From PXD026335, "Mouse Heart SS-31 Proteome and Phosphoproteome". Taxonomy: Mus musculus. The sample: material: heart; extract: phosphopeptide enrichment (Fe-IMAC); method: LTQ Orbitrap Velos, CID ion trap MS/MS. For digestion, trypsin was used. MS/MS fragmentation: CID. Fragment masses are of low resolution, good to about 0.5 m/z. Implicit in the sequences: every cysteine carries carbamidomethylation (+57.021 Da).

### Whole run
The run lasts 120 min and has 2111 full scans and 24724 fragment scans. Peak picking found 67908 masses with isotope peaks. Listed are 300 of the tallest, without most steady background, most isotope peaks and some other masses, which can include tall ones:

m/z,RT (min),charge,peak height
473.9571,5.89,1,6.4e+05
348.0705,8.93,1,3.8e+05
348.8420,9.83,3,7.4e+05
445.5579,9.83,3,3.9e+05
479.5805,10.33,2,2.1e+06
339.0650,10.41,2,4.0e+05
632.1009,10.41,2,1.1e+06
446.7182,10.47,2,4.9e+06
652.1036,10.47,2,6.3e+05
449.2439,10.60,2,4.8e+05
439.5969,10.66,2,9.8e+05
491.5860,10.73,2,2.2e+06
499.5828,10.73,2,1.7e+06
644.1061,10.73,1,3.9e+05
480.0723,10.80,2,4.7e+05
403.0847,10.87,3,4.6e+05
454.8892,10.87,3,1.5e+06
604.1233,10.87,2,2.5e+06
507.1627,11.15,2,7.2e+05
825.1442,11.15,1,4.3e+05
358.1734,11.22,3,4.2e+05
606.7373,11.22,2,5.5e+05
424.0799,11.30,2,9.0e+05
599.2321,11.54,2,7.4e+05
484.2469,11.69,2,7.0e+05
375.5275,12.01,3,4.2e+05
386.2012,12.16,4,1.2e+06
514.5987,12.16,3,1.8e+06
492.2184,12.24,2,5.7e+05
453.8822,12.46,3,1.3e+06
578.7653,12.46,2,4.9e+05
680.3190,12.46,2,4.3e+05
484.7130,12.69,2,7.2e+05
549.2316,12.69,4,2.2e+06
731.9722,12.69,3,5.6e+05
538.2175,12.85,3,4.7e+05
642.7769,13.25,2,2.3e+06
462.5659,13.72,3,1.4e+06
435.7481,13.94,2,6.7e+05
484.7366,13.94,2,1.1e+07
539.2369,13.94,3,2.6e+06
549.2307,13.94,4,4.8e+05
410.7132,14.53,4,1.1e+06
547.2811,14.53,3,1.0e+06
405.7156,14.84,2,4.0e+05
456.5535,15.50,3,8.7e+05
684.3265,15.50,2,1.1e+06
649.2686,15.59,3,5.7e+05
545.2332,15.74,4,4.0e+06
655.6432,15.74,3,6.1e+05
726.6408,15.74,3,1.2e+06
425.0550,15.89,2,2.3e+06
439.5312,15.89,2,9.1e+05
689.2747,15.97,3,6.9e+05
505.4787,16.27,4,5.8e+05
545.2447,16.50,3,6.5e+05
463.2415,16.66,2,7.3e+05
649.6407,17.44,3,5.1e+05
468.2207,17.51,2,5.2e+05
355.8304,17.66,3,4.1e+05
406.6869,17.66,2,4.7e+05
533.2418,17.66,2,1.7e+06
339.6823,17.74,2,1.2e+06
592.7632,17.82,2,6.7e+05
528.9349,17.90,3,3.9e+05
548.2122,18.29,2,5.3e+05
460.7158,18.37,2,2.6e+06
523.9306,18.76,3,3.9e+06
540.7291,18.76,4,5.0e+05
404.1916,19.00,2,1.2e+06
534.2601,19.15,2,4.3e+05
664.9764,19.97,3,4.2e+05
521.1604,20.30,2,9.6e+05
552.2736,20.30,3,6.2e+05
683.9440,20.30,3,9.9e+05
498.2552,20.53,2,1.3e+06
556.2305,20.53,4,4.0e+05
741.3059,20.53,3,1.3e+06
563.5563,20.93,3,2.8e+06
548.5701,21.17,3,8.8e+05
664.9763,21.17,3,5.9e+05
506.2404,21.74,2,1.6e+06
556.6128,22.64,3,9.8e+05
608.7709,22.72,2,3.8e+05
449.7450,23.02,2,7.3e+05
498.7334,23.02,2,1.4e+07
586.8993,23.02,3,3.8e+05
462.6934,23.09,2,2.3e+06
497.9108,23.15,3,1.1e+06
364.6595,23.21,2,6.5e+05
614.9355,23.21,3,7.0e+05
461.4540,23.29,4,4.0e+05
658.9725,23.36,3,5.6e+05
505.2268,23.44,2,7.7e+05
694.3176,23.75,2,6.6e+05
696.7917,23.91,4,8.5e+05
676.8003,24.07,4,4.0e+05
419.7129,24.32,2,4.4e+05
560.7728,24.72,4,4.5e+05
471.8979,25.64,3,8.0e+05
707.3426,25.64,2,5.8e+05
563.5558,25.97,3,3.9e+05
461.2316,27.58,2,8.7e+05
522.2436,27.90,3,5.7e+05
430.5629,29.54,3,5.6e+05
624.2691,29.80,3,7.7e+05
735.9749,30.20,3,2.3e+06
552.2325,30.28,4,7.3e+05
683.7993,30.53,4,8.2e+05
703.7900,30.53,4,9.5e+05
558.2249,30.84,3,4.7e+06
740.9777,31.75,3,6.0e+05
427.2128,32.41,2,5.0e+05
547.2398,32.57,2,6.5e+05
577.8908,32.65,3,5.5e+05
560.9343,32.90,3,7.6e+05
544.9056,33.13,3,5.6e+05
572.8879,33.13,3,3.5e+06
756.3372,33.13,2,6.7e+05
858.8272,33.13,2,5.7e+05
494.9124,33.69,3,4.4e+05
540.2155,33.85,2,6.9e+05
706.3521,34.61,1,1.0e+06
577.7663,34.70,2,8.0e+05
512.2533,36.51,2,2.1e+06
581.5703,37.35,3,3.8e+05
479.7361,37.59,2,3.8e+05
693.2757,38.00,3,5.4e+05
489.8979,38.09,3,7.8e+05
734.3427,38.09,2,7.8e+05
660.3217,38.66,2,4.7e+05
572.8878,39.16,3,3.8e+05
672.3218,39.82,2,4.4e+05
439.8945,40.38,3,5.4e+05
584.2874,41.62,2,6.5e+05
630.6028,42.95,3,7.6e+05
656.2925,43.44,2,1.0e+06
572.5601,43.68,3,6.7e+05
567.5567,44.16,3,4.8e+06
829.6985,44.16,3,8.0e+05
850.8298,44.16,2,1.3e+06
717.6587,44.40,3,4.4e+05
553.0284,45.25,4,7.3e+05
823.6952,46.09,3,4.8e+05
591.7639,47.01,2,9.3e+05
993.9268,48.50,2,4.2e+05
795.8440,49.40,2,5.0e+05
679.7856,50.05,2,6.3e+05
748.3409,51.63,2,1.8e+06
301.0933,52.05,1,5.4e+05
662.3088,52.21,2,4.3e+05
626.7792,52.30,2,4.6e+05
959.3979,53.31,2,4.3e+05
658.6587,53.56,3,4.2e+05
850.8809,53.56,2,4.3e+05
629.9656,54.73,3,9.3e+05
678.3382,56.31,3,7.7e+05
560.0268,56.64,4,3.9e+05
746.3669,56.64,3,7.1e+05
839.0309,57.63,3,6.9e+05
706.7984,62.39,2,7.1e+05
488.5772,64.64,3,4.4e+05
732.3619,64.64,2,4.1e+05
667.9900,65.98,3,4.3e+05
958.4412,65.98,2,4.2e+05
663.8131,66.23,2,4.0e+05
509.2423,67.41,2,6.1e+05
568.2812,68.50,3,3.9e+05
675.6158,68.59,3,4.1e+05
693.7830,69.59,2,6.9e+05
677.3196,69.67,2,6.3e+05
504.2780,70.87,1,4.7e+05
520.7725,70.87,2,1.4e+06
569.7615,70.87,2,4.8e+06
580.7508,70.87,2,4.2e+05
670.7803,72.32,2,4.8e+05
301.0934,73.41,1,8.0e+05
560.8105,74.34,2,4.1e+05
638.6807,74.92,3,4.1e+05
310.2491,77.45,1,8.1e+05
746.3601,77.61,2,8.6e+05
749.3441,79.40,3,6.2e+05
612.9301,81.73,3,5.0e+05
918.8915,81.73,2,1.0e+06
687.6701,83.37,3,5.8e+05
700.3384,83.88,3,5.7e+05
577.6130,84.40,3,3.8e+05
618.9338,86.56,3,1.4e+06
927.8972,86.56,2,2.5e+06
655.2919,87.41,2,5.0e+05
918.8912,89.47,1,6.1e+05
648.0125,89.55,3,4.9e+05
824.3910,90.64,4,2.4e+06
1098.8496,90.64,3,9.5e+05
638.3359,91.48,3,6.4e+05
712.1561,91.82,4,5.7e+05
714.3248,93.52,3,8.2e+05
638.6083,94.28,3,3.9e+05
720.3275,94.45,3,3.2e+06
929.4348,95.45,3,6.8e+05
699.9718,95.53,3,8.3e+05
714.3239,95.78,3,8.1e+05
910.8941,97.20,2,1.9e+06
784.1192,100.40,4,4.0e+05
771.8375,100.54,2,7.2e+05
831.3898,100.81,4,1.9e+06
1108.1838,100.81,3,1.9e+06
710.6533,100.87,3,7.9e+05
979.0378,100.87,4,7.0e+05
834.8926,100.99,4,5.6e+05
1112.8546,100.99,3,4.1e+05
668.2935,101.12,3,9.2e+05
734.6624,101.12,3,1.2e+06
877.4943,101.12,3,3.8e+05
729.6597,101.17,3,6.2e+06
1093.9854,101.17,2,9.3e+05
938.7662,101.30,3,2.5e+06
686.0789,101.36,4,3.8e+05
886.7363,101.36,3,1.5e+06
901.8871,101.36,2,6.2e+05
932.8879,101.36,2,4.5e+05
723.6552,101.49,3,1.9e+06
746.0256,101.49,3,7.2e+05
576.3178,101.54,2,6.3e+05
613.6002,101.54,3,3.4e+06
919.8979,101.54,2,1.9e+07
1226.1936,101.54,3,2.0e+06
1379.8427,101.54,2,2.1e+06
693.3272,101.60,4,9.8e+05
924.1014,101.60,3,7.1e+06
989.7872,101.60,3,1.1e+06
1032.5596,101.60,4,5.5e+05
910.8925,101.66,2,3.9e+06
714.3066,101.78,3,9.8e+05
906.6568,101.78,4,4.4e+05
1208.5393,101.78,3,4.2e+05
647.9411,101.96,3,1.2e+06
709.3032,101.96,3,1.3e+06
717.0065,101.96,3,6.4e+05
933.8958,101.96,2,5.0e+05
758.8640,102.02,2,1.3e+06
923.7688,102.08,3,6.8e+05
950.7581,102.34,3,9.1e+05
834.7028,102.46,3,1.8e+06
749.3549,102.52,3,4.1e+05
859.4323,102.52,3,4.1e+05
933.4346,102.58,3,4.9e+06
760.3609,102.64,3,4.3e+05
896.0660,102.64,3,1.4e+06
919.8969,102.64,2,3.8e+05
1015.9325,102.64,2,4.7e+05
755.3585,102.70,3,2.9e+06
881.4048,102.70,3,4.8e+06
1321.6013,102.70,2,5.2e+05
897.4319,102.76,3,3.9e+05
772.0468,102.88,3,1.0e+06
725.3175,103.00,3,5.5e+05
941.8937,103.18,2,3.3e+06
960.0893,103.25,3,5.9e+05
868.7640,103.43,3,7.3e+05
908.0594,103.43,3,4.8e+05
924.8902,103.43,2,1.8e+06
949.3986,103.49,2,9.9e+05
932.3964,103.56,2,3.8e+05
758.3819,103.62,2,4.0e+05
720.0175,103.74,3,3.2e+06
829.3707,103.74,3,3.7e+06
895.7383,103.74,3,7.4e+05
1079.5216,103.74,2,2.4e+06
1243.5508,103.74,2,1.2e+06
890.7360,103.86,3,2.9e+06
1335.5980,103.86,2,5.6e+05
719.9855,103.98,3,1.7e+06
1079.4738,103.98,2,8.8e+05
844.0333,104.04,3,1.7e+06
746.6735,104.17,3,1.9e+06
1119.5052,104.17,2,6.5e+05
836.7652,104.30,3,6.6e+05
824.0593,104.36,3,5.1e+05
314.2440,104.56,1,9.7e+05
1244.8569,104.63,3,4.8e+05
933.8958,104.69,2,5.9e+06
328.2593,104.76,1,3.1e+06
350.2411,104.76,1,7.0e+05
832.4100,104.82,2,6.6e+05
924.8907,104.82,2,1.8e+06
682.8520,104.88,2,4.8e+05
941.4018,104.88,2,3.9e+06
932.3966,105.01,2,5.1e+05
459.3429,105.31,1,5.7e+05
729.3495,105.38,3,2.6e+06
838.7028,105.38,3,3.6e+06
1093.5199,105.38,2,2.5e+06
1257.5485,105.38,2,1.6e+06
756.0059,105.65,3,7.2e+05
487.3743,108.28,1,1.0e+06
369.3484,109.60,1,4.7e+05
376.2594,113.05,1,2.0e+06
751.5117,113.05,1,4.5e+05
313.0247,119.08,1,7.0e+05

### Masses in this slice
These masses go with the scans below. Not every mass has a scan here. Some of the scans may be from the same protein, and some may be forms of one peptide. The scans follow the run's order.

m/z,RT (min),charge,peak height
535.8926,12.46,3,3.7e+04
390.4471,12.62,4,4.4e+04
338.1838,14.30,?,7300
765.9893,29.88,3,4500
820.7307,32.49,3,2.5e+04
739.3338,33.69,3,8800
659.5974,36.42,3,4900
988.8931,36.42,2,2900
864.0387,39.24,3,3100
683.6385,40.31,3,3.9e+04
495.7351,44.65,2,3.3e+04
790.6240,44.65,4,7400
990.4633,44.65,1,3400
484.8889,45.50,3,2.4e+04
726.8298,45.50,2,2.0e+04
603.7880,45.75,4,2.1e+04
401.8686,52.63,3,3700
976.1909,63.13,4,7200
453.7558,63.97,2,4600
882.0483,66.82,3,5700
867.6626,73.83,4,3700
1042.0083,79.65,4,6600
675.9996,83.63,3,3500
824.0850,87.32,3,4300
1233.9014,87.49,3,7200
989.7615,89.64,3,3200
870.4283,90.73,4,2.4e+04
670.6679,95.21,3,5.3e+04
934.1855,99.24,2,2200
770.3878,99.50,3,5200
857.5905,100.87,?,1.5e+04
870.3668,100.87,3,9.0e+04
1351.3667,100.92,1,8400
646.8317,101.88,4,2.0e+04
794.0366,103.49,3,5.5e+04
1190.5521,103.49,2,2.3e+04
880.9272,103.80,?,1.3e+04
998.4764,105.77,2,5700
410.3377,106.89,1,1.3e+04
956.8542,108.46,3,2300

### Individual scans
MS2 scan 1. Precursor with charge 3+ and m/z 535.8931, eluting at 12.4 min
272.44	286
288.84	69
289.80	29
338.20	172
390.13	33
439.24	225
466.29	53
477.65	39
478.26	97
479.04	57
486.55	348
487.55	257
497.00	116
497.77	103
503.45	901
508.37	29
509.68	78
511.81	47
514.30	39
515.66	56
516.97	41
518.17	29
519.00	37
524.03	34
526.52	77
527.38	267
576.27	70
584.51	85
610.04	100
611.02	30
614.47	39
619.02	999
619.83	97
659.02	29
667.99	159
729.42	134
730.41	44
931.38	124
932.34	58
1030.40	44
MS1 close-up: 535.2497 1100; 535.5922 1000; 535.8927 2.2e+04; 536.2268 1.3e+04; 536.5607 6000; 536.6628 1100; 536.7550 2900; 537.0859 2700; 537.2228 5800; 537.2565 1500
Labelled peaks:
  288.84 y4++
  338.20 y5++
  439.24 y3
  466.29 b8++
  478.26 y4-H3PO4
  497.00 y8++
  503.45 precursor-H3PO4+++
  576.27 y4
  584.51 b10++
  614.47 b5
  619.02 b11-H3PO4++
  667.99 b11++
  729.42 b6
  730.41 b6 isotope
  931.38 b8
  932.34 b8 isotope
  1030.40 b9
Plausible peptides:
* LNRDDDSDVHS(ph)PR (very strong)
Protein: Sorbin and SH3 domain-containing protein 1 (Sorbs1, Q62417)

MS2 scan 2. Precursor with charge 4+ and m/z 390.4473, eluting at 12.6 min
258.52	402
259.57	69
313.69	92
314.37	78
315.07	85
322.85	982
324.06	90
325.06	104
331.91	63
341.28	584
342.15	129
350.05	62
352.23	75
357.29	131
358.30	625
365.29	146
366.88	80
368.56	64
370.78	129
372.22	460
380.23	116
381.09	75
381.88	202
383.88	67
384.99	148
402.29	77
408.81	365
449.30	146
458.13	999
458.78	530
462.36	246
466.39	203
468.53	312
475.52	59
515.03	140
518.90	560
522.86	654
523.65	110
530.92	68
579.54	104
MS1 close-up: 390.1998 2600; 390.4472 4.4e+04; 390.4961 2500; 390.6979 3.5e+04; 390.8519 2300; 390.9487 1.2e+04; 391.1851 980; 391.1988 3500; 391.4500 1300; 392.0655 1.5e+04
Labelled peaks: nothing assigned
Plausible peptides: unknown

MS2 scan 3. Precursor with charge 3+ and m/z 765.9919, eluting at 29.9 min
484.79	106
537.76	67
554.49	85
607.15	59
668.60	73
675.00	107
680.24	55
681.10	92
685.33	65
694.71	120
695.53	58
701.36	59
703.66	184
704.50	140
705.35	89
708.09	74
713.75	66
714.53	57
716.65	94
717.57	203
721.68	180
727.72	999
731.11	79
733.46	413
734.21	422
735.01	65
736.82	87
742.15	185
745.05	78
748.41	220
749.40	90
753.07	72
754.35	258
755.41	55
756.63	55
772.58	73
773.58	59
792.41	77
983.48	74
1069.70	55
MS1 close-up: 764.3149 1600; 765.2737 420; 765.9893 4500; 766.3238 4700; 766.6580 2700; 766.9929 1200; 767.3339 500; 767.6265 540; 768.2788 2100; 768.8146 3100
Labelled peaks:
  484.79 y9++
  537.76 b10++
  685.33 y6
  703.66 y13++
  733.46 precursor-H3PO4+++
  792.41 b8-H3PO4
  983.48 b18++
  1069.70 y19++
Plausible peptides:
* ASSSYRGT(ph)PSSS(ph)PVSPQESPK (very weak)
* ASSSYRGTPSSS(ph)PVS(ph)PQESPK (very weak)
* ASSSYRGTPS(ph)SS(ph)PVSPQESPK (very weak)
* ASSSYRGTPSS(ph)S(ph)PVSPQESPK (very weak)
Same sequence; the site is what is uncertain.
Protein: Sorbin and SH3 domain-containing protein 1 (Sorbs1, Q62417), if the peptide is right

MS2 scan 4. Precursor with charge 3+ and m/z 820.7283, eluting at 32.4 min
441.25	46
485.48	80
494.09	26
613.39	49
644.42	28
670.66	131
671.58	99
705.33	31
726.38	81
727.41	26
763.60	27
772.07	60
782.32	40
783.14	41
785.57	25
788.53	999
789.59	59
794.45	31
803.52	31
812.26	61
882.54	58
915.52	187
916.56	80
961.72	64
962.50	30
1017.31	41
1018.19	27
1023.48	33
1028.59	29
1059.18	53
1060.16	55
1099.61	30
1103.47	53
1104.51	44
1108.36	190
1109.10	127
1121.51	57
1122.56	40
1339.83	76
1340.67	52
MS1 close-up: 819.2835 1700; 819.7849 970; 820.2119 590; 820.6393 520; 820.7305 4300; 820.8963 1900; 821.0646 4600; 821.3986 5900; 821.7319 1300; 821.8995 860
Labelled peaks:
  441.25 b4-H3PO4
  485.48 y9++
  670.66 y13++
  705.33 b6-H2O
  785.57 y7
  788.53 precursor-H3PO4+++
  882.54 y8
  961.72 y19++
  1023.48 b10-H3PO4
  1059.18 b21-H3PO4++
  1060.16 y21-H3PO4++
  1108.36 b21++
  1109.10 y21++
  1121.51 b10
  1122.56 b10 isotope
  1339.83 y13
  1340.67 y13 isotope
Plausible peptides:
* RSS(ph)QPSPTTVPASDSPPAKQDVK (very weak)
* RS(ph)SQPSPTTVPASDSPPAKQDVK (very weak)
* RSSQPS(ph)PTTVPASDSPPAKQDVK (very weak)
Same sequence; the site is what is uncertain.
Protein: MAP7 domain-containing protein 1 (Map7d1, A2AJI0)

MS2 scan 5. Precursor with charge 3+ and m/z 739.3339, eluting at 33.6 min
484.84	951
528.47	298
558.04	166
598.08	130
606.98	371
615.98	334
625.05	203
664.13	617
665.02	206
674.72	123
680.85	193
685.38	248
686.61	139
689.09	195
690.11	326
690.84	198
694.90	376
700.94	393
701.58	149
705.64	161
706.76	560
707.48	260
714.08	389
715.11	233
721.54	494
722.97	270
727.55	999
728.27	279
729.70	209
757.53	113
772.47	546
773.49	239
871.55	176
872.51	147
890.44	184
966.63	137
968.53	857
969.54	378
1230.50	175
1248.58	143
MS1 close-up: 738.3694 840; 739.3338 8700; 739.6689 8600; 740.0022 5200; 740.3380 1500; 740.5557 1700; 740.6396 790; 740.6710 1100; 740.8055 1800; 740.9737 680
Labelled peaks:
  484.84 y9++
  528.47 y10++
  558.04 b5-H2O
  664.13 y13++
  685.38 y6
  706.76 precursor-H3PO4+++
  722.97 b14++
  757.53 b15-H2O++
  772.47 y7
  773.49 y7 isotope
  871.55 y8
  890.44 b8
  968.53 y9
  969.54 y9 isotope
  1230.50 b12-H2O
  1248.58 b12
Plausible peptides:
* AS(ph)SSYRGTPSSSPVSPQESPK (very weak)
* ASS(ph)SYRGTPSSSPVSPQESPK (very weak)
* ASSSY(ph)RGTPSSSPVSPQESPK (very weak)
* ASSS(ph)YRGTPSSSPVSPQESPK (very weak)
Same sequence; the site is what is uncertain.
Protein: Sorbin and SH3 domain-containing protein 1 (Sorbs1, Q62417)

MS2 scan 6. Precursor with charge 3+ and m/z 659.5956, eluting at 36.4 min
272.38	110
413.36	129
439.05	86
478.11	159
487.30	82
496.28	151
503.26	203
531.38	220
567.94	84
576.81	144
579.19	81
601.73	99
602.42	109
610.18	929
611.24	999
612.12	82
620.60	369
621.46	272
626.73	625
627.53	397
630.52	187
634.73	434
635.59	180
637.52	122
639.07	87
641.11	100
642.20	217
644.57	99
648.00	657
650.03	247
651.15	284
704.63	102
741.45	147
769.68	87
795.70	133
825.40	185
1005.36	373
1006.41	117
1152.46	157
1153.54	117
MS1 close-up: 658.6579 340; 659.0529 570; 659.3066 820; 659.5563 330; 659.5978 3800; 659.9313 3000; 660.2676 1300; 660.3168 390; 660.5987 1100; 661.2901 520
Labelled peaks:
  272.38 y2
  413.36 y7++
  439.05 y3
  496.28 y4
  503.26 b9++
  567.94 b10-H2O++
  576.81 b10++
  610.18 y5
  611.24 b11-H2O++
  620.60 b11++
  626.73 precursor-H3PO4+++
  651.15 b6-H2O
  741.45 b13++
  769.68 b14++
  825.40 y7
  1005.36 b9
  1006.41 b9 isotope
  1152.46 b10
  1153.54 b10 isotope
Plausible peptides:
* (pyro)-QPEDESHQAFSQNGS(ph)PR (strong)
Protein: Membrane-associated guanylate kinase, WW and PDZ domain-containing protein 3 (Magi3, Q9EQJ9)

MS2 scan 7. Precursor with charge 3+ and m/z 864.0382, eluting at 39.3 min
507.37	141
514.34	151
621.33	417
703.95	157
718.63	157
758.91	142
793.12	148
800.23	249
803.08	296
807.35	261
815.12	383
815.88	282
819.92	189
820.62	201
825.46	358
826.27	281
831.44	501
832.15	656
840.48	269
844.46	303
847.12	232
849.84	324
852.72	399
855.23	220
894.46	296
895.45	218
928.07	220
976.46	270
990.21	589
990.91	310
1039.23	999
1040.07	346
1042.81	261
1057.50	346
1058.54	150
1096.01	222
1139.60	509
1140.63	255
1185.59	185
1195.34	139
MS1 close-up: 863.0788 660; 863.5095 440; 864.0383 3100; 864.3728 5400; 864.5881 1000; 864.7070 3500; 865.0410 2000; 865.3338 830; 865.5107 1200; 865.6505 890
Labelled peaks:
  507.37 y4
  514.34 b5
  621.33 y5
  718.63 b13-H3PO4++
  800.23 b14-H3PO4++
  803.08 y20+++
  807.35 y7
  831.44 precursor-H3PO4+++
  894.46 y8
  895.45 y8 isotope
  976.46 b17-H2O++
  990.21 y17-H3PO4++ or y16++
  1039.23 y17++
  1042.81 b18++
  1057.50 y9
  1058.54 y9 isotope
  1096.01 y18++
  1139.60 y19++
  1185.59 y10
Plausible peptides:
* ALQSNPS(ph)ERENVQYSSVNGDCR (moderate)
* ALQSNPSERENVQY(ph)SSVNGDCR (very weak)
Same sequence; the site is what is uncertain.
Protein: Tumor-associated glycoprotein E4 (Pvr, Q60977)

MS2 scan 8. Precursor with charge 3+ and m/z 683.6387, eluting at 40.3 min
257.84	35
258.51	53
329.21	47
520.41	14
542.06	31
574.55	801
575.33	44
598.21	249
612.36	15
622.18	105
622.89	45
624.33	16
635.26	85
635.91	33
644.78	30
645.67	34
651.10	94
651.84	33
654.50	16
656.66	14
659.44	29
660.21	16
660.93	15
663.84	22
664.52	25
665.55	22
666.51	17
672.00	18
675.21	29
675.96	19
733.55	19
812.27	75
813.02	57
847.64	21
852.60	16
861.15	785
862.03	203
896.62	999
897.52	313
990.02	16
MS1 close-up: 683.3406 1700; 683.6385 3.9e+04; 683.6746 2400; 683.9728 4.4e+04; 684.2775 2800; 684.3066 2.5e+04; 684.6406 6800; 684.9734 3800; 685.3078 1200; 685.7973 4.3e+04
Labelled peaks:
  329.21 b3
  574.55 y15+++
  598.21 y16+++
  635.91 y11-H3PO4++
  651.10 precursor-H3PO4+++
  663.84 b13-H3PO4++
  847.64 y16-H3PO4++
  861.15 y15++
  896.62 y16++
Plausible peptides:
* AWAPPASSM(ox)ADRS(ph)PQPQR (weak)
* AWAPPAS(ph)SM(ox)ADRSPQPQR (very weak)
* AWAPPASS(ph)M(ox)ADRSPQPQR (very weak)
Same sequence; the site is what is uncertain.
Protein: Synaptopodin (Synpo, Q8CC35)

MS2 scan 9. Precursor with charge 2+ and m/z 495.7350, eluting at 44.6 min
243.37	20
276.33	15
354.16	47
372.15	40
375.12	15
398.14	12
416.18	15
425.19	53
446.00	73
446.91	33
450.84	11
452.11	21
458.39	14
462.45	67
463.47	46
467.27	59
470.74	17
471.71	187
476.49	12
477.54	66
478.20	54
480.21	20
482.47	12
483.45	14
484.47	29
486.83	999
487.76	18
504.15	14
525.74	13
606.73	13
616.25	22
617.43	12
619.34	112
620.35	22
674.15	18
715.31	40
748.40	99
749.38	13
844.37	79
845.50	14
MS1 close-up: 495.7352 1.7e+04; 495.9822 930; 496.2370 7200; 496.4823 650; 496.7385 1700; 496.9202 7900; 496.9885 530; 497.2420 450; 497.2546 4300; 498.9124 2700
Labelled peaks:
  354.16 b3-H2O
  372.15 b3
  425.19 y7++
  486.83 precursor-H2O++
  616.25 b5
  617.43 b5 isotope
  619.34 y5
  620.35 y5 isotope
  715.31 b6
  748.40 y6
  749.38 y6 isotope
  844.37 b7
  845.50 b7 isotope
Plausible peptides:
* (fo)-LTEDEVEK (strong)
Protein: Myosin light chain 3 (Myl3, P09542)

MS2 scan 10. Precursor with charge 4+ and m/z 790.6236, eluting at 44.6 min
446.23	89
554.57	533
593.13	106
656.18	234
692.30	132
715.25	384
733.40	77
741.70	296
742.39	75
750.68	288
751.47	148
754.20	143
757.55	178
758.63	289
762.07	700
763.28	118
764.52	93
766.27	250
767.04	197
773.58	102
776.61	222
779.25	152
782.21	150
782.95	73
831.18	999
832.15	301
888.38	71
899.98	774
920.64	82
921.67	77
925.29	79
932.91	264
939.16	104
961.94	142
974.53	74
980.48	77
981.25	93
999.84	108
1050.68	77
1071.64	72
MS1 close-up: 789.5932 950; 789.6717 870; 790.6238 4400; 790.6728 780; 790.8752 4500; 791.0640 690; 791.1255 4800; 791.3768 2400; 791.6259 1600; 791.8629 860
Labelled peaks:
  446.23 b5-H2O
  554.57 y16+++
  656.18 y12++
  750.68 b15++
  754.20 y14++
  766.27 precursor-H3PO4++++
  773.58 y15-H2O++
  782.21 y15++
  831.18 y16++
  888.38 y17++
  939.16 y18++
  980.48 y29+++
  999.84 y30+++
  1071.64 y21++
Plausible peptides:
* YGGSVGSRSS(ph)PPATDPGPVPSSPSQEPPTKR (weak)
* YGGSVGSRS(ph)SPPATDPGPVPSSPSQEPPTKR (very weak)
* YGGSVGS(ph)RSSPPATDPGPVPSSPSQEPPTKR (very weak)
* YGGS(ph)VGSRSSPPATDPGPVPSSPSQEPPTKR (very weak)
Same sequence; the site is what is uncertain.
Protein: UBX domain-containing protein 1 (Ubxn1, Q922Y1)

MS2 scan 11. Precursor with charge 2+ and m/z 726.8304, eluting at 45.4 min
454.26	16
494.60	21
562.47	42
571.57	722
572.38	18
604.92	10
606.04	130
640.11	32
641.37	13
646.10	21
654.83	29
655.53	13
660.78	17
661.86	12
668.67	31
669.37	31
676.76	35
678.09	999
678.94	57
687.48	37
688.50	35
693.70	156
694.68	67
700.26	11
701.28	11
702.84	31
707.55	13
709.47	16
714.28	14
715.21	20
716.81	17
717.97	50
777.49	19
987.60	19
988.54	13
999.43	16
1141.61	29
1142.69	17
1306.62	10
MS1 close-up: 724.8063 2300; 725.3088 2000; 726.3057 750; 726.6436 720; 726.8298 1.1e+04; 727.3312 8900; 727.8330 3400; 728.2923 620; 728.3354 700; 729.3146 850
Labelled peaks:
  562.47 y11-H2O++
  571.57 y11++
  606.04 y12-H3PO4++
  646.10 y12-H2O++
  654.83 y12++
  678.09 precursor-H3PO4++
  717.97 precursor-H2O++
  988.54 b11-H3PO4
  1141.61 y11
  1142.69 y11 isotope
Plausible peptides:
* SGS(ph)PGPLHSVSGYK (very strong)
Protein: RNA-binding protein 20 (Rbm20, Q3UQS8)

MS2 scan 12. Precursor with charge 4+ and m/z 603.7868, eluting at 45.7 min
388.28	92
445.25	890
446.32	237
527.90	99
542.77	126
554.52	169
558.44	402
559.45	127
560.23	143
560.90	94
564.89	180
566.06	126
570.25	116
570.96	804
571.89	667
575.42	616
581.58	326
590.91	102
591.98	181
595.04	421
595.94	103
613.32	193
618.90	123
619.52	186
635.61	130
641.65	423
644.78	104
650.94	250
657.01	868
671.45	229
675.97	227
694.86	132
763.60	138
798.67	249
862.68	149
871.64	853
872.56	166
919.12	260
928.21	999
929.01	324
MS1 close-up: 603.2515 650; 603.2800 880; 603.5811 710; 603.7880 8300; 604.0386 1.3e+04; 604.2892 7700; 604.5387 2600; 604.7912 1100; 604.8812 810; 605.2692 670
Labelled peaks:
  388.28 y4
  445.25 y5
  446.32 y5 isotope
  558.44 y6
  559.45 y6 isotope
  581.58 b16+++
  613.32 b11++
  657.01 b18+++
  671.45 y7
  675.97 b19+++
  694.86 b20+++
  763.60 b14++
  871.64 b16++
  919.12 b17-H2O++
  928.21 b17++
Plausible peptides:
* S(ph)KESLQEAGKSDANTDLIGGSPK (weak)
* SKES(ph)LQEAGKSDANTDLIGGSPK (very weak)
* SKESLQEAGKS(ph)DANTDLIGGSPK (very weak)
Same sequence; the site is what is uncertain.
Protein: Monocarboxylate transporter 1 (Slc16a1, P53986)

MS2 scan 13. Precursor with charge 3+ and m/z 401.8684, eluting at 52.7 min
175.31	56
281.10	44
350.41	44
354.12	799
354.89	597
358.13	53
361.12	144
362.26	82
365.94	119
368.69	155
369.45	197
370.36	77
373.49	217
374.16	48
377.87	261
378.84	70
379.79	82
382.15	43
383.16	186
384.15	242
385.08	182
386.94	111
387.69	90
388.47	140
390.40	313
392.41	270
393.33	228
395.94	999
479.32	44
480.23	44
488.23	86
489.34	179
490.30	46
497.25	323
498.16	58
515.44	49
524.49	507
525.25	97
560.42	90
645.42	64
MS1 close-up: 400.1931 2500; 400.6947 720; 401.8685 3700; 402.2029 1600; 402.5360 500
Labelled peaks:
  175.31 y1
  354.12 y5++
  369.45 precursor-H3PO4+++
  395.94 precursor-H2O+++
  479.32 b5-H2O
  489.34 y3 or y9-H3PO4++
  497.25 b5
  498.16 b5 isotope
  515.44 b9++
  560.42 y4
Plausible peptides:
* QLLAAFAS(ph)FR (weak)
* GAVIVVS(ph)HDAR (very weak)
The fragments do not clearly separate these candidates.
Protein: Spectrin beta, non-erythrocytic 5 (Sptbn5, A0A571BF02), if the peptide is right

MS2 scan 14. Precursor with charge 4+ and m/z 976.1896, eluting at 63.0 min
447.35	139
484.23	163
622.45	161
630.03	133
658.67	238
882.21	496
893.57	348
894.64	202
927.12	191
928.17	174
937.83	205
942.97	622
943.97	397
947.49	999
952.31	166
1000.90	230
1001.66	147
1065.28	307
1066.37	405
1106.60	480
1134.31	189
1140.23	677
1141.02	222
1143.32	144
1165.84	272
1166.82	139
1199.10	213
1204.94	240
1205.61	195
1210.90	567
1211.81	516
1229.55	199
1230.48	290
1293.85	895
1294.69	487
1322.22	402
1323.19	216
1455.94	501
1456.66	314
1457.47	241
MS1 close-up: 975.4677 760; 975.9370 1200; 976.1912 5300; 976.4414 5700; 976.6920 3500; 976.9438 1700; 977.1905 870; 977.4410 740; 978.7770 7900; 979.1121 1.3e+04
Labelled peaks:
  1000.90 b18++ or y16++
  1065.28 b19++
  1143.32 b20++
  1230.48 y21++
Plausible peptides:
* LDEIEGSDCM(ox)FEITGSTVERIVVHCNNNQDFQE (very weak)
Protein: Rho guanine nucleotide exchange factor 6 (Arhgef6, Q8K4I3), if the peptide is right

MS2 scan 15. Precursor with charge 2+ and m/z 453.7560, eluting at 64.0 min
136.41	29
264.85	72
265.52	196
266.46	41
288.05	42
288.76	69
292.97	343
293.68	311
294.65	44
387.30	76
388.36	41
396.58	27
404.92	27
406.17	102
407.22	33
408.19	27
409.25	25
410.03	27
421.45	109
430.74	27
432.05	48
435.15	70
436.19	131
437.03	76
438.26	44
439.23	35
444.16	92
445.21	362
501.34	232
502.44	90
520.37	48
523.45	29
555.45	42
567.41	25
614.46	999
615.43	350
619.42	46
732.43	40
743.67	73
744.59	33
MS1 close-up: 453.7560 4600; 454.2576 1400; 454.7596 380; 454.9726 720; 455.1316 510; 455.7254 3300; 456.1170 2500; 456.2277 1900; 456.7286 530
Labelled peaks:
  288.05 y2
  292.97 b2
  387.30 y3
  406.17 b3
  407.22 b3 isotope
  445.21 precursor-H2O++
  501.34 y4
  502.44 y4 isotope
  520.37 b4
  614.46 y5
  615.43 y5 isotope
  619.42 b5
  732.43 b6
Plausible peptides:
* YEINVLR (very strong)
Protein: Troponin T, cardiac muscle (Tnnt2, P50752)

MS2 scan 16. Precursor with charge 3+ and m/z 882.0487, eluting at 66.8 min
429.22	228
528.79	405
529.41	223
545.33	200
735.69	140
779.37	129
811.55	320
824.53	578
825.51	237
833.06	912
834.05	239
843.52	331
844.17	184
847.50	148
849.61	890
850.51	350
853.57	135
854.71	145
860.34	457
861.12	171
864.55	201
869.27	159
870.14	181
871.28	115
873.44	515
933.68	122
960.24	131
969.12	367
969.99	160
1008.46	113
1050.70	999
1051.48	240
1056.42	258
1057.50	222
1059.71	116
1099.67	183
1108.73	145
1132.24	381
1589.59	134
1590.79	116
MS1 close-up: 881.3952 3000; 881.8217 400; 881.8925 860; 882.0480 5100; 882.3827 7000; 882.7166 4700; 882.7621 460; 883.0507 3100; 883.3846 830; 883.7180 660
Labelled peaks:
  429.22 y4
  528.79 y10++
  545.33 b5
  735.69 y14++
  779.37 b7
  843.52 b15++
  849.61 precursor-H3PO4+++
  869.27 y16++
  933.68 y17++
  969.12 y18++
  1008.46 b9
  1050.70 y19++
  1056.42 y10
  1059.71 b20-H3PO4++
  1099.67 b20-H2O++
  1108.73 b20++
  1132.24 y20++
Plausible peptides:
* (pyro)-QQAAYYAQTS(ph)PQGMPQHPPAPQGQ (strong)
Protein: Far upstream element-binding protein 1 (Fubp1, A0A0G2JGW9)

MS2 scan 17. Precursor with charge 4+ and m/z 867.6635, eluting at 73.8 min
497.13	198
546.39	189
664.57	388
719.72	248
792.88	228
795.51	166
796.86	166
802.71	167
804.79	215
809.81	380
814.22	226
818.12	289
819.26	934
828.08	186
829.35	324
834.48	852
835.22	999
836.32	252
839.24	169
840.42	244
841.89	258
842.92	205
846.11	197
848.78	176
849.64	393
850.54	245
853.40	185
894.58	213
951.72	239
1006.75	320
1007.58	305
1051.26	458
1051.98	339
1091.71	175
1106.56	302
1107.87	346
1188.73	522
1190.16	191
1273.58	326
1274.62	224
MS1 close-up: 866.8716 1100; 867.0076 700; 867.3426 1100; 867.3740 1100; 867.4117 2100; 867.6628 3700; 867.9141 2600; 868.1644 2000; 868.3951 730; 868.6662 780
Labelled peaks:
  497.13 b10++
  546.39 b11++
  719.72 b14++
  792.88 y20+++
  840.42 b16++
  849.64 y22+++
  894.58 y15++
  951.72 y16++
  1051.26 y18++
  1091.71 b11
  1188.73 y20++
  1273.58 y22++
Plausible peptides:
* RLLGPQNAAAVFQAQNSDVQDS(ph)PQHNPEQAR selected as M+1 (weak)
* RLLGPQNAAAVFQAQNSDVQDS(ph)PQHN(deam)PEQAR (very weak)
* RLLGPQNAAAVFQAQNS(ph)DVQDSPQHNPEQAR selected as M+1 (very weak)
Protein: Myotilin (Myot, Q9JIF9), if the peptide is right

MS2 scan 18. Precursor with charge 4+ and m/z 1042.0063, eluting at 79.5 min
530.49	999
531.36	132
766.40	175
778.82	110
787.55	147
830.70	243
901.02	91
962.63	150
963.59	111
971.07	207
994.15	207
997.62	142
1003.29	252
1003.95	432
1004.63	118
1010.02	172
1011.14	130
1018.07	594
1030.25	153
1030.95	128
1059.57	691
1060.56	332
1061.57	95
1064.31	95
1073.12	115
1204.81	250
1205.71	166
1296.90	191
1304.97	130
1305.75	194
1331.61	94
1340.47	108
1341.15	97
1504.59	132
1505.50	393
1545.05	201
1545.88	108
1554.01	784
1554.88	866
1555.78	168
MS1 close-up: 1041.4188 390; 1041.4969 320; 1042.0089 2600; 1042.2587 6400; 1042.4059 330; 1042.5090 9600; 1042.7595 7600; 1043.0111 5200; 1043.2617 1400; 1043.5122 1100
Labelled peaks:
  530.49 y9++
  766.40 y6
  787.55 b15++
  901.02 b26+++
  962.63 y8 or y17++
  1003.29 b29+++
  1003.95 b30-H3PO4+++
  1059.57 y9
  1060.56 y9 isotope
  1073.12 b21++
  1204.81 b24-H3PO4++
  1296.90 y24++
  1304.97 y37+++
  1340.47 y25++
  1504.59 b29++ or b30-H3PO4++
  1554.01 b30++
Plausible peptides:
* RPHHSQPASACGSLSPASQTSPPS(ph)PPPPLVPPVPEDLHR (very weak)
* RPHHSQPASACGSLSPASQTS(ph)PPSPPPPLVPPVPEDLHR (very weak)
* RPHHSQPASACGSLSPAS(ph)QTSPPSPPPPLVPPVPEDLHR (very weak)
* RPHHSQPASACGSLS(ph)PASQTSPPSPPPPLVPPVPEDLHR (very weak)
Same sequence; the site is what is uncertain.
Protein: Sorbin and SH3 domain containing 1 (Sorbs1, A0A5F8MPJ2), if the peptide is right

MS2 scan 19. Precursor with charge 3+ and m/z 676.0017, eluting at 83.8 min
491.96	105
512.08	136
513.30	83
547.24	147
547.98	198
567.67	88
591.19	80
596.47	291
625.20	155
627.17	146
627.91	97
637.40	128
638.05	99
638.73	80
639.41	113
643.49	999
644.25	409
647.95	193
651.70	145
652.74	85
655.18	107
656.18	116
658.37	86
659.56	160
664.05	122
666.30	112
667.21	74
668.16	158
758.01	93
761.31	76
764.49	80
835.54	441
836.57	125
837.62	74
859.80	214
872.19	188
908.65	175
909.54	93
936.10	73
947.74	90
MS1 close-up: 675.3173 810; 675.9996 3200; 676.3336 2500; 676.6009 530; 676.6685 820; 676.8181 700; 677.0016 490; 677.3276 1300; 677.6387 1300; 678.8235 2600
Labelled peaks:
  491.96 y8++
  512.08 y4
  591.19 y10++
  625.20 y5
  643.49 precursor-H3PO4+++
  758.01 b13++
  835.54 y7
  836.57 y7 isotope
  859.80 y14++
  872.19 b15++
  908.65 y15++
  936.10 b16++
Plausible peptides:
* LPPRVDS(ph)AQM(ox)PLILDQH (very strong)
Protein: Alpha-sarcoglycan (Sgca, P82350)

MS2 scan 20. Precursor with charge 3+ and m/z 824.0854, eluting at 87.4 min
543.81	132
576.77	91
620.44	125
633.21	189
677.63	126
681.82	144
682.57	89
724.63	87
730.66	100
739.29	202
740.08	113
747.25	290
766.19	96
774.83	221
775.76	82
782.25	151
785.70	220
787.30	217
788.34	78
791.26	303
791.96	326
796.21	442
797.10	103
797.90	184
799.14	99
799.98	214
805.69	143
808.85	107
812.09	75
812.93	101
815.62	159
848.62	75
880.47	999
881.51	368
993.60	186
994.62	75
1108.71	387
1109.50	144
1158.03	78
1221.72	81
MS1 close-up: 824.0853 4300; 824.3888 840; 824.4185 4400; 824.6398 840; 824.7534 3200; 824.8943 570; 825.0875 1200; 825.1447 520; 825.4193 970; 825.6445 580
Labelled peaks:
  543.81 b9++
  576.77 b10-H3PO4++
  620.44 y6
  633.21 b11-H3PO4++
  677.63 b6-H3PO4
  681.82 b11++
  730.66 b12-H2O++
  747.25 b13-H3PO4++
  796.21 b13++
  799.98 y14++
  848.62 y15++
  880.47 y8
  881.51 y8 isotope
  993.60 y9
  994.62 y9 isotope
  1108.71 y10
  1158.03 y20++
  1221.72 y11
Plausible peptides:
* RPLVKT(ph)PVDYIDLPYSSSPSR (strong)
Protein: Sorbin and SH3 domain-containing protein 1 (Sorbs1, Q62417)

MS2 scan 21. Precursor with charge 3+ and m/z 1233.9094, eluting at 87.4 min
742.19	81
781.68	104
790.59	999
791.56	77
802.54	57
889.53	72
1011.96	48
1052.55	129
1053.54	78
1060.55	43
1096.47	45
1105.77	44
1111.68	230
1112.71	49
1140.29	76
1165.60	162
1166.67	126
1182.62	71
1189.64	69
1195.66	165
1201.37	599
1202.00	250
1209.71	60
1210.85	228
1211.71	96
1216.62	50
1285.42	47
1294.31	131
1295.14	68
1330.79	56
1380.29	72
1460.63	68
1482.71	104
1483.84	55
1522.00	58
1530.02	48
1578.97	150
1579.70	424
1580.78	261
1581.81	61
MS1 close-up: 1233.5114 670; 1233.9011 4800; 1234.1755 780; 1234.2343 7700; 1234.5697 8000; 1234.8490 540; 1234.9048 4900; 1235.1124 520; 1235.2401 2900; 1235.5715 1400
Labelled peaks:
  742.19 y13++
  790.59 y14++
  802.54 y7
  889.53 y8
  1011.96 b21-H3PO4++
  1052.55 y9
  1053.54 y9 isotope
  1060.55 b22-H3PO4++
  1096.47 b12-NH3
  1111.68 y20++
  1165.60 y10
  1166.67 y10 isotope
  1182.62 b13-H3PO4
  1201.37 precursor-H3PO4+++
  1210.85 y22++
  1294.31 y23++
  1460.63 b15-H2O
  1482.71 y13
  1483.84 y13 isotope
  1578.97 y29++
  1579.70 y14
  1580.78 y14 isotope
Plausible peptides:
* SPSANSPQSSAVS(ph)PTPDITSEPPGYIYSSNFHAVK (weak)
* SPSANSPQSSAVSPT(ph)PDITSEPPGYIYSSNFHAVK (very weak)
Same sequence; the site is what is uncertain.
Protein: Sorbin and SH3 domain-containing protein 1 (Sorbs1, Q62417), if the peptide is right

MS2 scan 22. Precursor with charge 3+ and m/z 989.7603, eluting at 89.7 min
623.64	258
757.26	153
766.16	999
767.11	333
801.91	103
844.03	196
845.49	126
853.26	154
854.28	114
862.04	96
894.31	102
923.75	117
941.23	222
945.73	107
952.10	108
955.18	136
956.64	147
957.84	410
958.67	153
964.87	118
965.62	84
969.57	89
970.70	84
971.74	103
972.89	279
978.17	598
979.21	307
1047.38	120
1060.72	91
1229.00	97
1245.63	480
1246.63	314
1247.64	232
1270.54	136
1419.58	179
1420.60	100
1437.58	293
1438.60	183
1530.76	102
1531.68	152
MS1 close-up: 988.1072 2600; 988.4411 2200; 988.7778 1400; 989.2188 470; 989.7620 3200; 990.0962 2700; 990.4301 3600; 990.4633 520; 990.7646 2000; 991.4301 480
Labelled peaks: nothing assigned
Plausible peptides: no reliable match

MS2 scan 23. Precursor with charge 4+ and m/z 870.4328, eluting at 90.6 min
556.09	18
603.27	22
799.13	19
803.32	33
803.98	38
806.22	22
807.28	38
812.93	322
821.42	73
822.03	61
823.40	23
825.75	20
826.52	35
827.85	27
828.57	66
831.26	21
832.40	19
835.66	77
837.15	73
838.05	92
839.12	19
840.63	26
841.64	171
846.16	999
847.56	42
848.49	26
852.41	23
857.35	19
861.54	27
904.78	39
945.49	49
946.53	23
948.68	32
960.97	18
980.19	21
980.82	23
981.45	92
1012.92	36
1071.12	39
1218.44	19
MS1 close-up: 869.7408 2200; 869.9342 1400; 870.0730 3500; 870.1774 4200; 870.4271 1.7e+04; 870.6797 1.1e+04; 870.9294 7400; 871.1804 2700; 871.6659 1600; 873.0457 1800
Labelled peaks: nothing assigned
Plausible peptides: none found

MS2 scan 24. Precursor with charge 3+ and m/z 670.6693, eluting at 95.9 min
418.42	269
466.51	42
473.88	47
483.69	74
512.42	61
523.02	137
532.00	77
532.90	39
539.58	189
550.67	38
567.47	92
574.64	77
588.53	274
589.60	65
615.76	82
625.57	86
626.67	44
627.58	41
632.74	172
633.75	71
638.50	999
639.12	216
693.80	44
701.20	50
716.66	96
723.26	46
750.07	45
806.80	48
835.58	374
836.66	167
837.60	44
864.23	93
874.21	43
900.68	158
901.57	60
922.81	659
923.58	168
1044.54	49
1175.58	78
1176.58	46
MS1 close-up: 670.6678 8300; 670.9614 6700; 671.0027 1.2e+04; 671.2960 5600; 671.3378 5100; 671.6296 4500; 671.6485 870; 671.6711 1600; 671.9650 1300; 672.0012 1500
Compared with scan 19, this peptide measures about 16.00 Da lighter. Shared peaks include that scan's y4, y5 and y7. Shifted by that mass, divided by the ion's charge: that scan's b13++ to 750.07, b15++ to 864.23, y15++ to 900.68.
Labelled peaks:
  418.42 y7++
  473.88 b9-H3PO4++
  512.42 y4
  523.02 b9++
  539.58 b10-H3PO4++ or y9-NH3++
  588.53 b10++
  625.57 y5
  626.67 y5 isotope
  638.50 precursor-H3PO4+++
  693.80 b12++
  701.20 b13-H3PO4++
  750.07 b13++
  806.80 b14++
  835.58 y7
  836.66 y7 isotope
  864.23 b15++
  900.68 y15++
  1044.54 b9
  1175.58 b10
  1176.58 b10 isotope
Plausible peptides:
* LPPRVDS(ph)AQMPLILDQH (strong)
Protein: Alpha-sarcoglycan (Sgca, P82350)

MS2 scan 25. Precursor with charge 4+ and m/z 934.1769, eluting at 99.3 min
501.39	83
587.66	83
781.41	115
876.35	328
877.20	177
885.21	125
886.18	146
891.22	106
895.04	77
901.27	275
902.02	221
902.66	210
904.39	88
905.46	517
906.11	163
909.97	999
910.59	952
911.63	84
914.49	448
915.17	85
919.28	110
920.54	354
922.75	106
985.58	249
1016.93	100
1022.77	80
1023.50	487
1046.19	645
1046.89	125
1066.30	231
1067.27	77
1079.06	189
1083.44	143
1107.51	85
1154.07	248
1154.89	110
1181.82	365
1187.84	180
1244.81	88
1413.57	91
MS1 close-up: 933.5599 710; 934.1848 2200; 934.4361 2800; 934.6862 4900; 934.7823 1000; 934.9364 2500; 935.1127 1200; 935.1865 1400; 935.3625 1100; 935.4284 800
Labelled peaks: nothing assigned
Plausible peptides: unidentified

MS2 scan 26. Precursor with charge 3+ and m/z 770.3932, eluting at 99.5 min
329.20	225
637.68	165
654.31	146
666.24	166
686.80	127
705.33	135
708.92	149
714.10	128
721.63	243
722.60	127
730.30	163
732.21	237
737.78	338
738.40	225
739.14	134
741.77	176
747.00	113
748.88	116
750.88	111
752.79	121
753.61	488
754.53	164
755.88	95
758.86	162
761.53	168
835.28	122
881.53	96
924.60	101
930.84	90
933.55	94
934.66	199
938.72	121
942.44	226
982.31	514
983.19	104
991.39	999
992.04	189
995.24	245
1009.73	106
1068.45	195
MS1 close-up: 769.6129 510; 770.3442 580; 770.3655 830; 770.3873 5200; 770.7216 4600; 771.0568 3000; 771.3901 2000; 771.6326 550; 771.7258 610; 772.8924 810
Labelled peaks:
  329.20 y3
  686.80 b12++
  737.78 precursor-H3PO4+++
  753.61 y7
  754.53 y7 isotope
  881.53 y8
  934.66 b17++
  938.72 y9
  982.31 b18-H2O++
  991.39 b18++
  1009.73 y10
Plausible peptides:
* RIS(ph)IVESCFGAAGQPLTIPGR (weak)
* RISIVES(ph)CFGAAGQPLTIPGR (weak)
Same sequence; the site is what is uncertain.
Protein: Pleckstrin homology domain-containing family F member 2 (Plekhf2, Q91WB4)

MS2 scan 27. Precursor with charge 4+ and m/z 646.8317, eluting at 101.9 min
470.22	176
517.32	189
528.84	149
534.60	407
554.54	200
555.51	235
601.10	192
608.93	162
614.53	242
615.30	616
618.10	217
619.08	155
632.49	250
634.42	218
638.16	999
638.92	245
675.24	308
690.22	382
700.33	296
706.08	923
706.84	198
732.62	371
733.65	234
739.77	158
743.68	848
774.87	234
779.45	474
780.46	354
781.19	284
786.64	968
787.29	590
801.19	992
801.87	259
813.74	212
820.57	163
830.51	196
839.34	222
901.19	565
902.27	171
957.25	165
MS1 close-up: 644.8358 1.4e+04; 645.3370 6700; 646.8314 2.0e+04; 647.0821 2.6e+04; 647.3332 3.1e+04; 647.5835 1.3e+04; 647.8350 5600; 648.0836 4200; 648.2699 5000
Labelled peaks:
  470.22 b4
  517.32 y4
  534.60 y13+++
  632.49 y5
  675.24 y11++ or b11++
  690.22 b17+++
  706.08 y17+++
  732.62 y12++
  739.77 b12++
  743.68 y18+++
  774.87 b13++
  779.45 y6
  786.64 y19+++
  801.19 y13++
  830.51 b14-H2O++
  839.34 b14++
  901.19 y15++
Plausible peptides:
* (fo)-AKELWQSIHNLEAEKFDLQEK (moderate)
Protein: Troponin T, cardiac muscle (Tnnt2, P50752), if the peptide is right

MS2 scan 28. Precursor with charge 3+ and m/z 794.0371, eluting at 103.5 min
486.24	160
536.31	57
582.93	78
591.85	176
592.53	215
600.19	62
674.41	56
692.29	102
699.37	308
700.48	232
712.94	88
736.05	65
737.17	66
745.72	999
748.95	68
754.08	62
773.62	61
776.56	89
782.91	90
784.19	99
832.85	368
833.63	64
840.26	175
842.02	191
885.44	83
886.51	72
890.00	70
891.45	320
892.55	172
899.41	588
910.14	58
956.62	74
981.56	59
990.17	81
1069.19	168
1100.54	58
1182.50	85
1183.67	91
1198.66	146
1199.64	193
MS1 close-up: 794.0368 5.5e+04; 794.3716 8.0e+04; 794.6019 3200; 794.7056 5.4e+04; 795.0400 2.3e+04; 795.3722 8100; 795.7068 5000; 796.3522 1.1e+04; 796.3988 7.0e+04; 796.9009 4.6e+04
Labelled peaks:
  486.24 b5-H3PO4
  536.31 y4
  582.93 y10-H2O++
  591.85 y10++
  699.37 y5
  712.94 b13++
  745.72 y13++
  782.91 b15-H2O++
  885.44 y7
  890.00 y16-H2O++
  891.45 b8
  892.55 b8 isotope
  899.41 y16++
  1182.50 y10
  1198.66 b11
Plausible peptides:
* SLAMT(ph)PPLPPLPEASVYDMDR (weak)
* S(ph)LAMTPPLPPLPEASVYDMDR (weak)
Same sequence; the site is what is uncertain.
Protein: Sorbin and SH3 domain containing 1 (Sorbs1, A0A5F8MPJ2)

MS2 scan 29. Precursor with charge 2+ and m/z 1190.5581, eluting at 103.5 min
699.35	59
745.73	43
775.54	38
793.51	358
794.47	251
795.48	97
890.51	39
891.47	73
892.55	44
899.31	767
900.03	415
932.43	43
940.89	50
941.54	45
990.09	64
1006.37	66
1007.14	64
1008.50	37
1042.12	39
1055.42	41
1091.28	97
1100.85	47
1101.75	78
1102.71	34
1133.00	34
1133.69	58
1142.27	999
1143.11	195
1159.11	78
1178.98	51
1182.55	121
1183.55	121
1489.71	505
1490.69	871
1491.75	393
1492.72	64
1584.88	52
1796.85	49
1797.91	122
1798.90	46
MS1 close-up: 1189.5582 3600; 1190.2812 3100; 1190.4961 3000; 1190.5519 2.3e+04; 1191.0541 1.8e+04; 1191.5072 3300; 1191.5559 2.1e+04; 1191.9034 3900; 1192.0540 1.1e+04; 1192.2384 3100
Labelled peaks:
  699.35 y5
  745.73 y13++
  793.51 b8-H3PO4
  890.51 b9-H3PO4
  891.47 b8
  892.55 b8 isotope
  899.31 y16++
  1100.85 b11-H3PO4
  1182.55 y10
  1489.71 y13
  1584.88 y14-H2O
  1796.85 y16
Plausible peptides:
* S(ph)LAMTPPLPPLPEASVYDMDR (weak)
* SLAMT(ph)PPLPPLPEASVYDMDR (very weak)
Same sequence; the site is what is uncertain.
Protein: Sorbin and SH3 domain containing 1 (Sorbs1, A0A5F8MPJ2)

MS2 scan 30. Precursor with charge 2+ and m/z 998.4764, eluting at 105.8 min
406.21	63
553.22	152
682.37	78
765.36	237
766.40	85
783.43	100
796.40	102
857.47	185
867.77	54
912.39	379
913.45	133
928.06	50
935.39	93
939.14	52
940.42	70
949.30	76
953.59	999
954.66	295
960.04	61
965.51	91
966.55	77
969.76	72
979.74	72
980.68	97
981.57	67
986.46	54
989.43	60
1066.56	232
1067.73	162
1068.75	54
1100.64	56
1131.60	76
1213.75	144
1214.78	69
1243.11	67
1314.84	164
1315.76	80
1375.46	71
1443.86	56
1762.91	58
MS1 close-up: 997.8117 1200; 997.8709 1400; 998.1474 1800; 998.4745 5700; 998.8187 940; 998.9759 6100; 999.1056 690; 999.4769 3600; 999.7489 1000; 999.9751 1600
Labelled peaks:
  406.21 b3
  553.22 b4
  682.37 b5
  765.36 b6-H2O
  766.40 b6-H2O isotope
  783.43 b6
  796.40 y13++
  912.39 b7-H2O
  913.45 b7-H2O isotope
  953.59 y8
  954.66 y8 isotope
  989.43 precursor-H2O++
  1066.56 y9
  1067.73 y9 isotope
  1213.75 y10
  1214.78 y10 isotope
  1314.84 y11
  1315.76 y11 isotope
  1443.86 y12
  1762.91 b14
Plausible peptides:
* (fo)-MMDFETFLPMLQHISK (very weak)
Protein: Myosin light chain 3 (Myl3, P09542), if the peptide is right

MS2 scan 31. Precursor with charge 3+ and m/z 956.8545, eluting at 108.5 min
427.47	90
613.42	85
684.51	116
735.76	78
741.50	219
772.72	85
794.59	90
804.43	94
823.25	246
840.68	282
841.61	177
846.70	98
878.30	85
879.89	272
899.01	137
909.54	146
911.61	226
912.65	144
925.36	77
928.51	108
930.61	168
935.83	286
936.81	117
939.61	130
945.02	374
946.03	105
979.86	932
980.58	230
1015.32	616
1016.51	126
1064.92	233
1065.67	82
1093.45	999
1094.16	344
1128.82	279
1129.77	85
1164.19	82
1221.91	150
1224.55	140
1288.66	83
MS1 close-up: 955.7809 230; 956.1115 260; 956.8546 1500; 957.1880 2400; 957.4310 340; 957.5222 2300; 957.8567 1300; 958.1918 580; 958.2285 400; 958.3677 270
Labelled peaks:
  427.47 b4
  613.42 b6
  684.51 b7
  741.50 b8
  772.72 y14++
  823.25 y15++
  840.68 b9 or b18-H2O++
  879.89 y16++
  899.01 b19++
  911.61 b10
  912.65 b10 isotope
  939.61 b20-H2O++
  979.86 y18++
  980.58 b11-H2O
  1015.32 y19++
  1064.92 y20++
  1093.45 y21++
  1128.82 y22++
  1164.19 y23++
  1221.91 y24++
Plausible peptides:
* (fo)-TALLDAAGVASLLTTAEAVVTEIPKEEK (weak)
Protein: 60 kDa heat shock protein, mitochondrial (Hspd1, P63038), if the peptide is right

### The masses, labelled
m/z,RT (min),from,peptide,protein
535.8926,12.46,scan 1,LNRDDDSDVHS(ph)PR,Sorbs1
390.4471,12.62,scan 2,no label,-
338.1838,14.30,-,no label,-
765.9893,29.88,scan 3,ASSSYRGT(ph)PSSS(ph)PVSPQESPK (only a guess),"Sorbs1, if the peptide is right"
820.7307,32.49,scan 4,RSS(ph)QPSPTTVPASDSPPAKQDVK (site uncertain),Map7d1
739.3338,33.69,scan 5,AS(ph)SSYRGTPSSSPVSPQESPK (site uncertain),Sorbs1
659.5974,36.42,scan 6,(pyro)-QPEDESHQAFSQNGS(ph)PR,Magi3
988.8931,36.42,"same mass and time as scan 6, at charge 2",(pyro)-QPEDESHQAFSQNGS(ph)PR,Magi3
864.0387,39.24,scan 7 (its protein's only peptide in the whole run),ALQSNPS(ph)ERENVQYSSVNGDCR (site uncertain),Pvr (rests on one peptide)
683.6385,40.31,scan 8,AWAPPASSM(ox)ADRS(ph)PQPQR (site uncertain),Synpo
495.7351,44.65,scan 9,(fo)-LTEDEVEK,Myl3
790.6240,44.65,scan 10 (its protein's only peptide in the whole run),YGGSVGSRSS(ph)PPATDPGPVPSSPSQEPPTKR (site uncertain),Ubxn1 (rests on one peptide)
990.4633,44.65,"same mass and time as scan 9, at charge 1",(fo)-LTEDEVEK,Myl3
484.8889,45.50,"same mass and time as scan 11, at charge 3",SGS(ph)PGPLHSVSGYK,Rbm20
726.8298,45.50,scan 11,SGS(ph)PGPLHSVSGYK,Rbm20
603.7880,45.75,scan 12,S(ph)KESLQEAGKSDANTDLIGGSPK (site uncertain),Slc16a1
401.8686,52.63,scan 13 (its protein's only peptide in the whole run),QLLAAFAS(ph)FR (only a guess),"Sptbn5, if the peptide is right (rests on one peptide)"
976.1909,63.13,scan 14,LDEIEGSDCM(ox)FEITGSTVERIVVHCNNNQDFQE (only a guess),"Arhgef6, if the peptide is right"
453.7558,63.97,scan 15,YEINVLR,Tnnt2
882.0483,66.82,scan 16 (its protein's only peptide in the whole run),(pyro)-QQAAYYAQTS(ph)PQGMPQHPPAPQGQ,Fubp1 (rests on one peptide)
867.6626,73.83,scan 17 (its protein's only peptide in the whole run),RLLGPQNAAAVFQAQNSDVQDS(ph)PQHNPEQAR selected as M+1 (uncertain),"Myot, if the peptide is right (rests on one peptide)"
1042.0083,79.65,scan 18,RPHHSQPASACGSLSPASQTSPPS(ph)PPPPLVPPVPEDLHR (only a guess),"Sorbs1, if the peptide is right"
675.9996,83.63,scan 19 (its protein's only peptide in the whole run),LPPRVDS(ph)AQM(ox)PLILDQH,Sgca (rests on one peptide)
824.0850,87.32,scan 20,RPLVKT(ph)PVDYIDLPYSSSPSR,Sorbs1
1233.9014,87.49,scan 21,SPSANSPQSSAVS(ph)PTPDITSEPPGYIYSSNFHAVK (only a guess),"Sorbs1, if the peptide is right"
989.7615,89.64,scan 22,no label,-
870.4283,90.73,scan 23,no label,-
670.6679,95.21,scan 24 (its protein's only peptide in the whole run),LPPRVDS(ph)AQMPLILDQH,Sgca (rests on one peptide)
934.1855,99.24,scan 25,no label,-
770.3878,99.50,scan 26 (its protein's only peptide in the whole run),RIS(ph)IVESCFGAAGQPLTIPGR (site uncertain),Plekhf2 (rests on one peptide)
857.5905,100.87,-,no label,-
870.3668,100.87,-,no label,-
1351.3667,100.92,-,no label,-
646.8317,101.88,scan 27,(fo)-AKELWQSIHNLEAEKFDLQEK (uncertain),"Tnnt2, if the peptide is right"
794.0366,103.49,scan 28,SLAMT(ph)PPLPPLPEASVYDMDR (site uncertain),Sorbs1
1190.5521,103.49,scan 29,S(ph)LAMTPPLPPLPEASVYDMDR (site uncertain),Sorbs1
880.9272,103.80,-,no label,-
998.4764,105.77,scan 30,(fo)-MMDFETFLPMLQHISK (only a guess),"Myl3, if the peptide is right"
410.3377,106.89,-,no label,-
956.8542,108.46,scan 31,(fo)-TALLDAAGVASLLTTAEAVVTEIPKEEK (only a guess),"Hspd1, if the peptide is right"

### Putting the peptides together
- Scans 1, 5 and 20: 3 peptides of Sorbin and SH3 domain-containing protein 1 (Sorbs1, Q62417). These scans cover residues 44-64, 240-252 and 1184-1204 of its 1290 residues. Scans 3 and 21 may belong here too.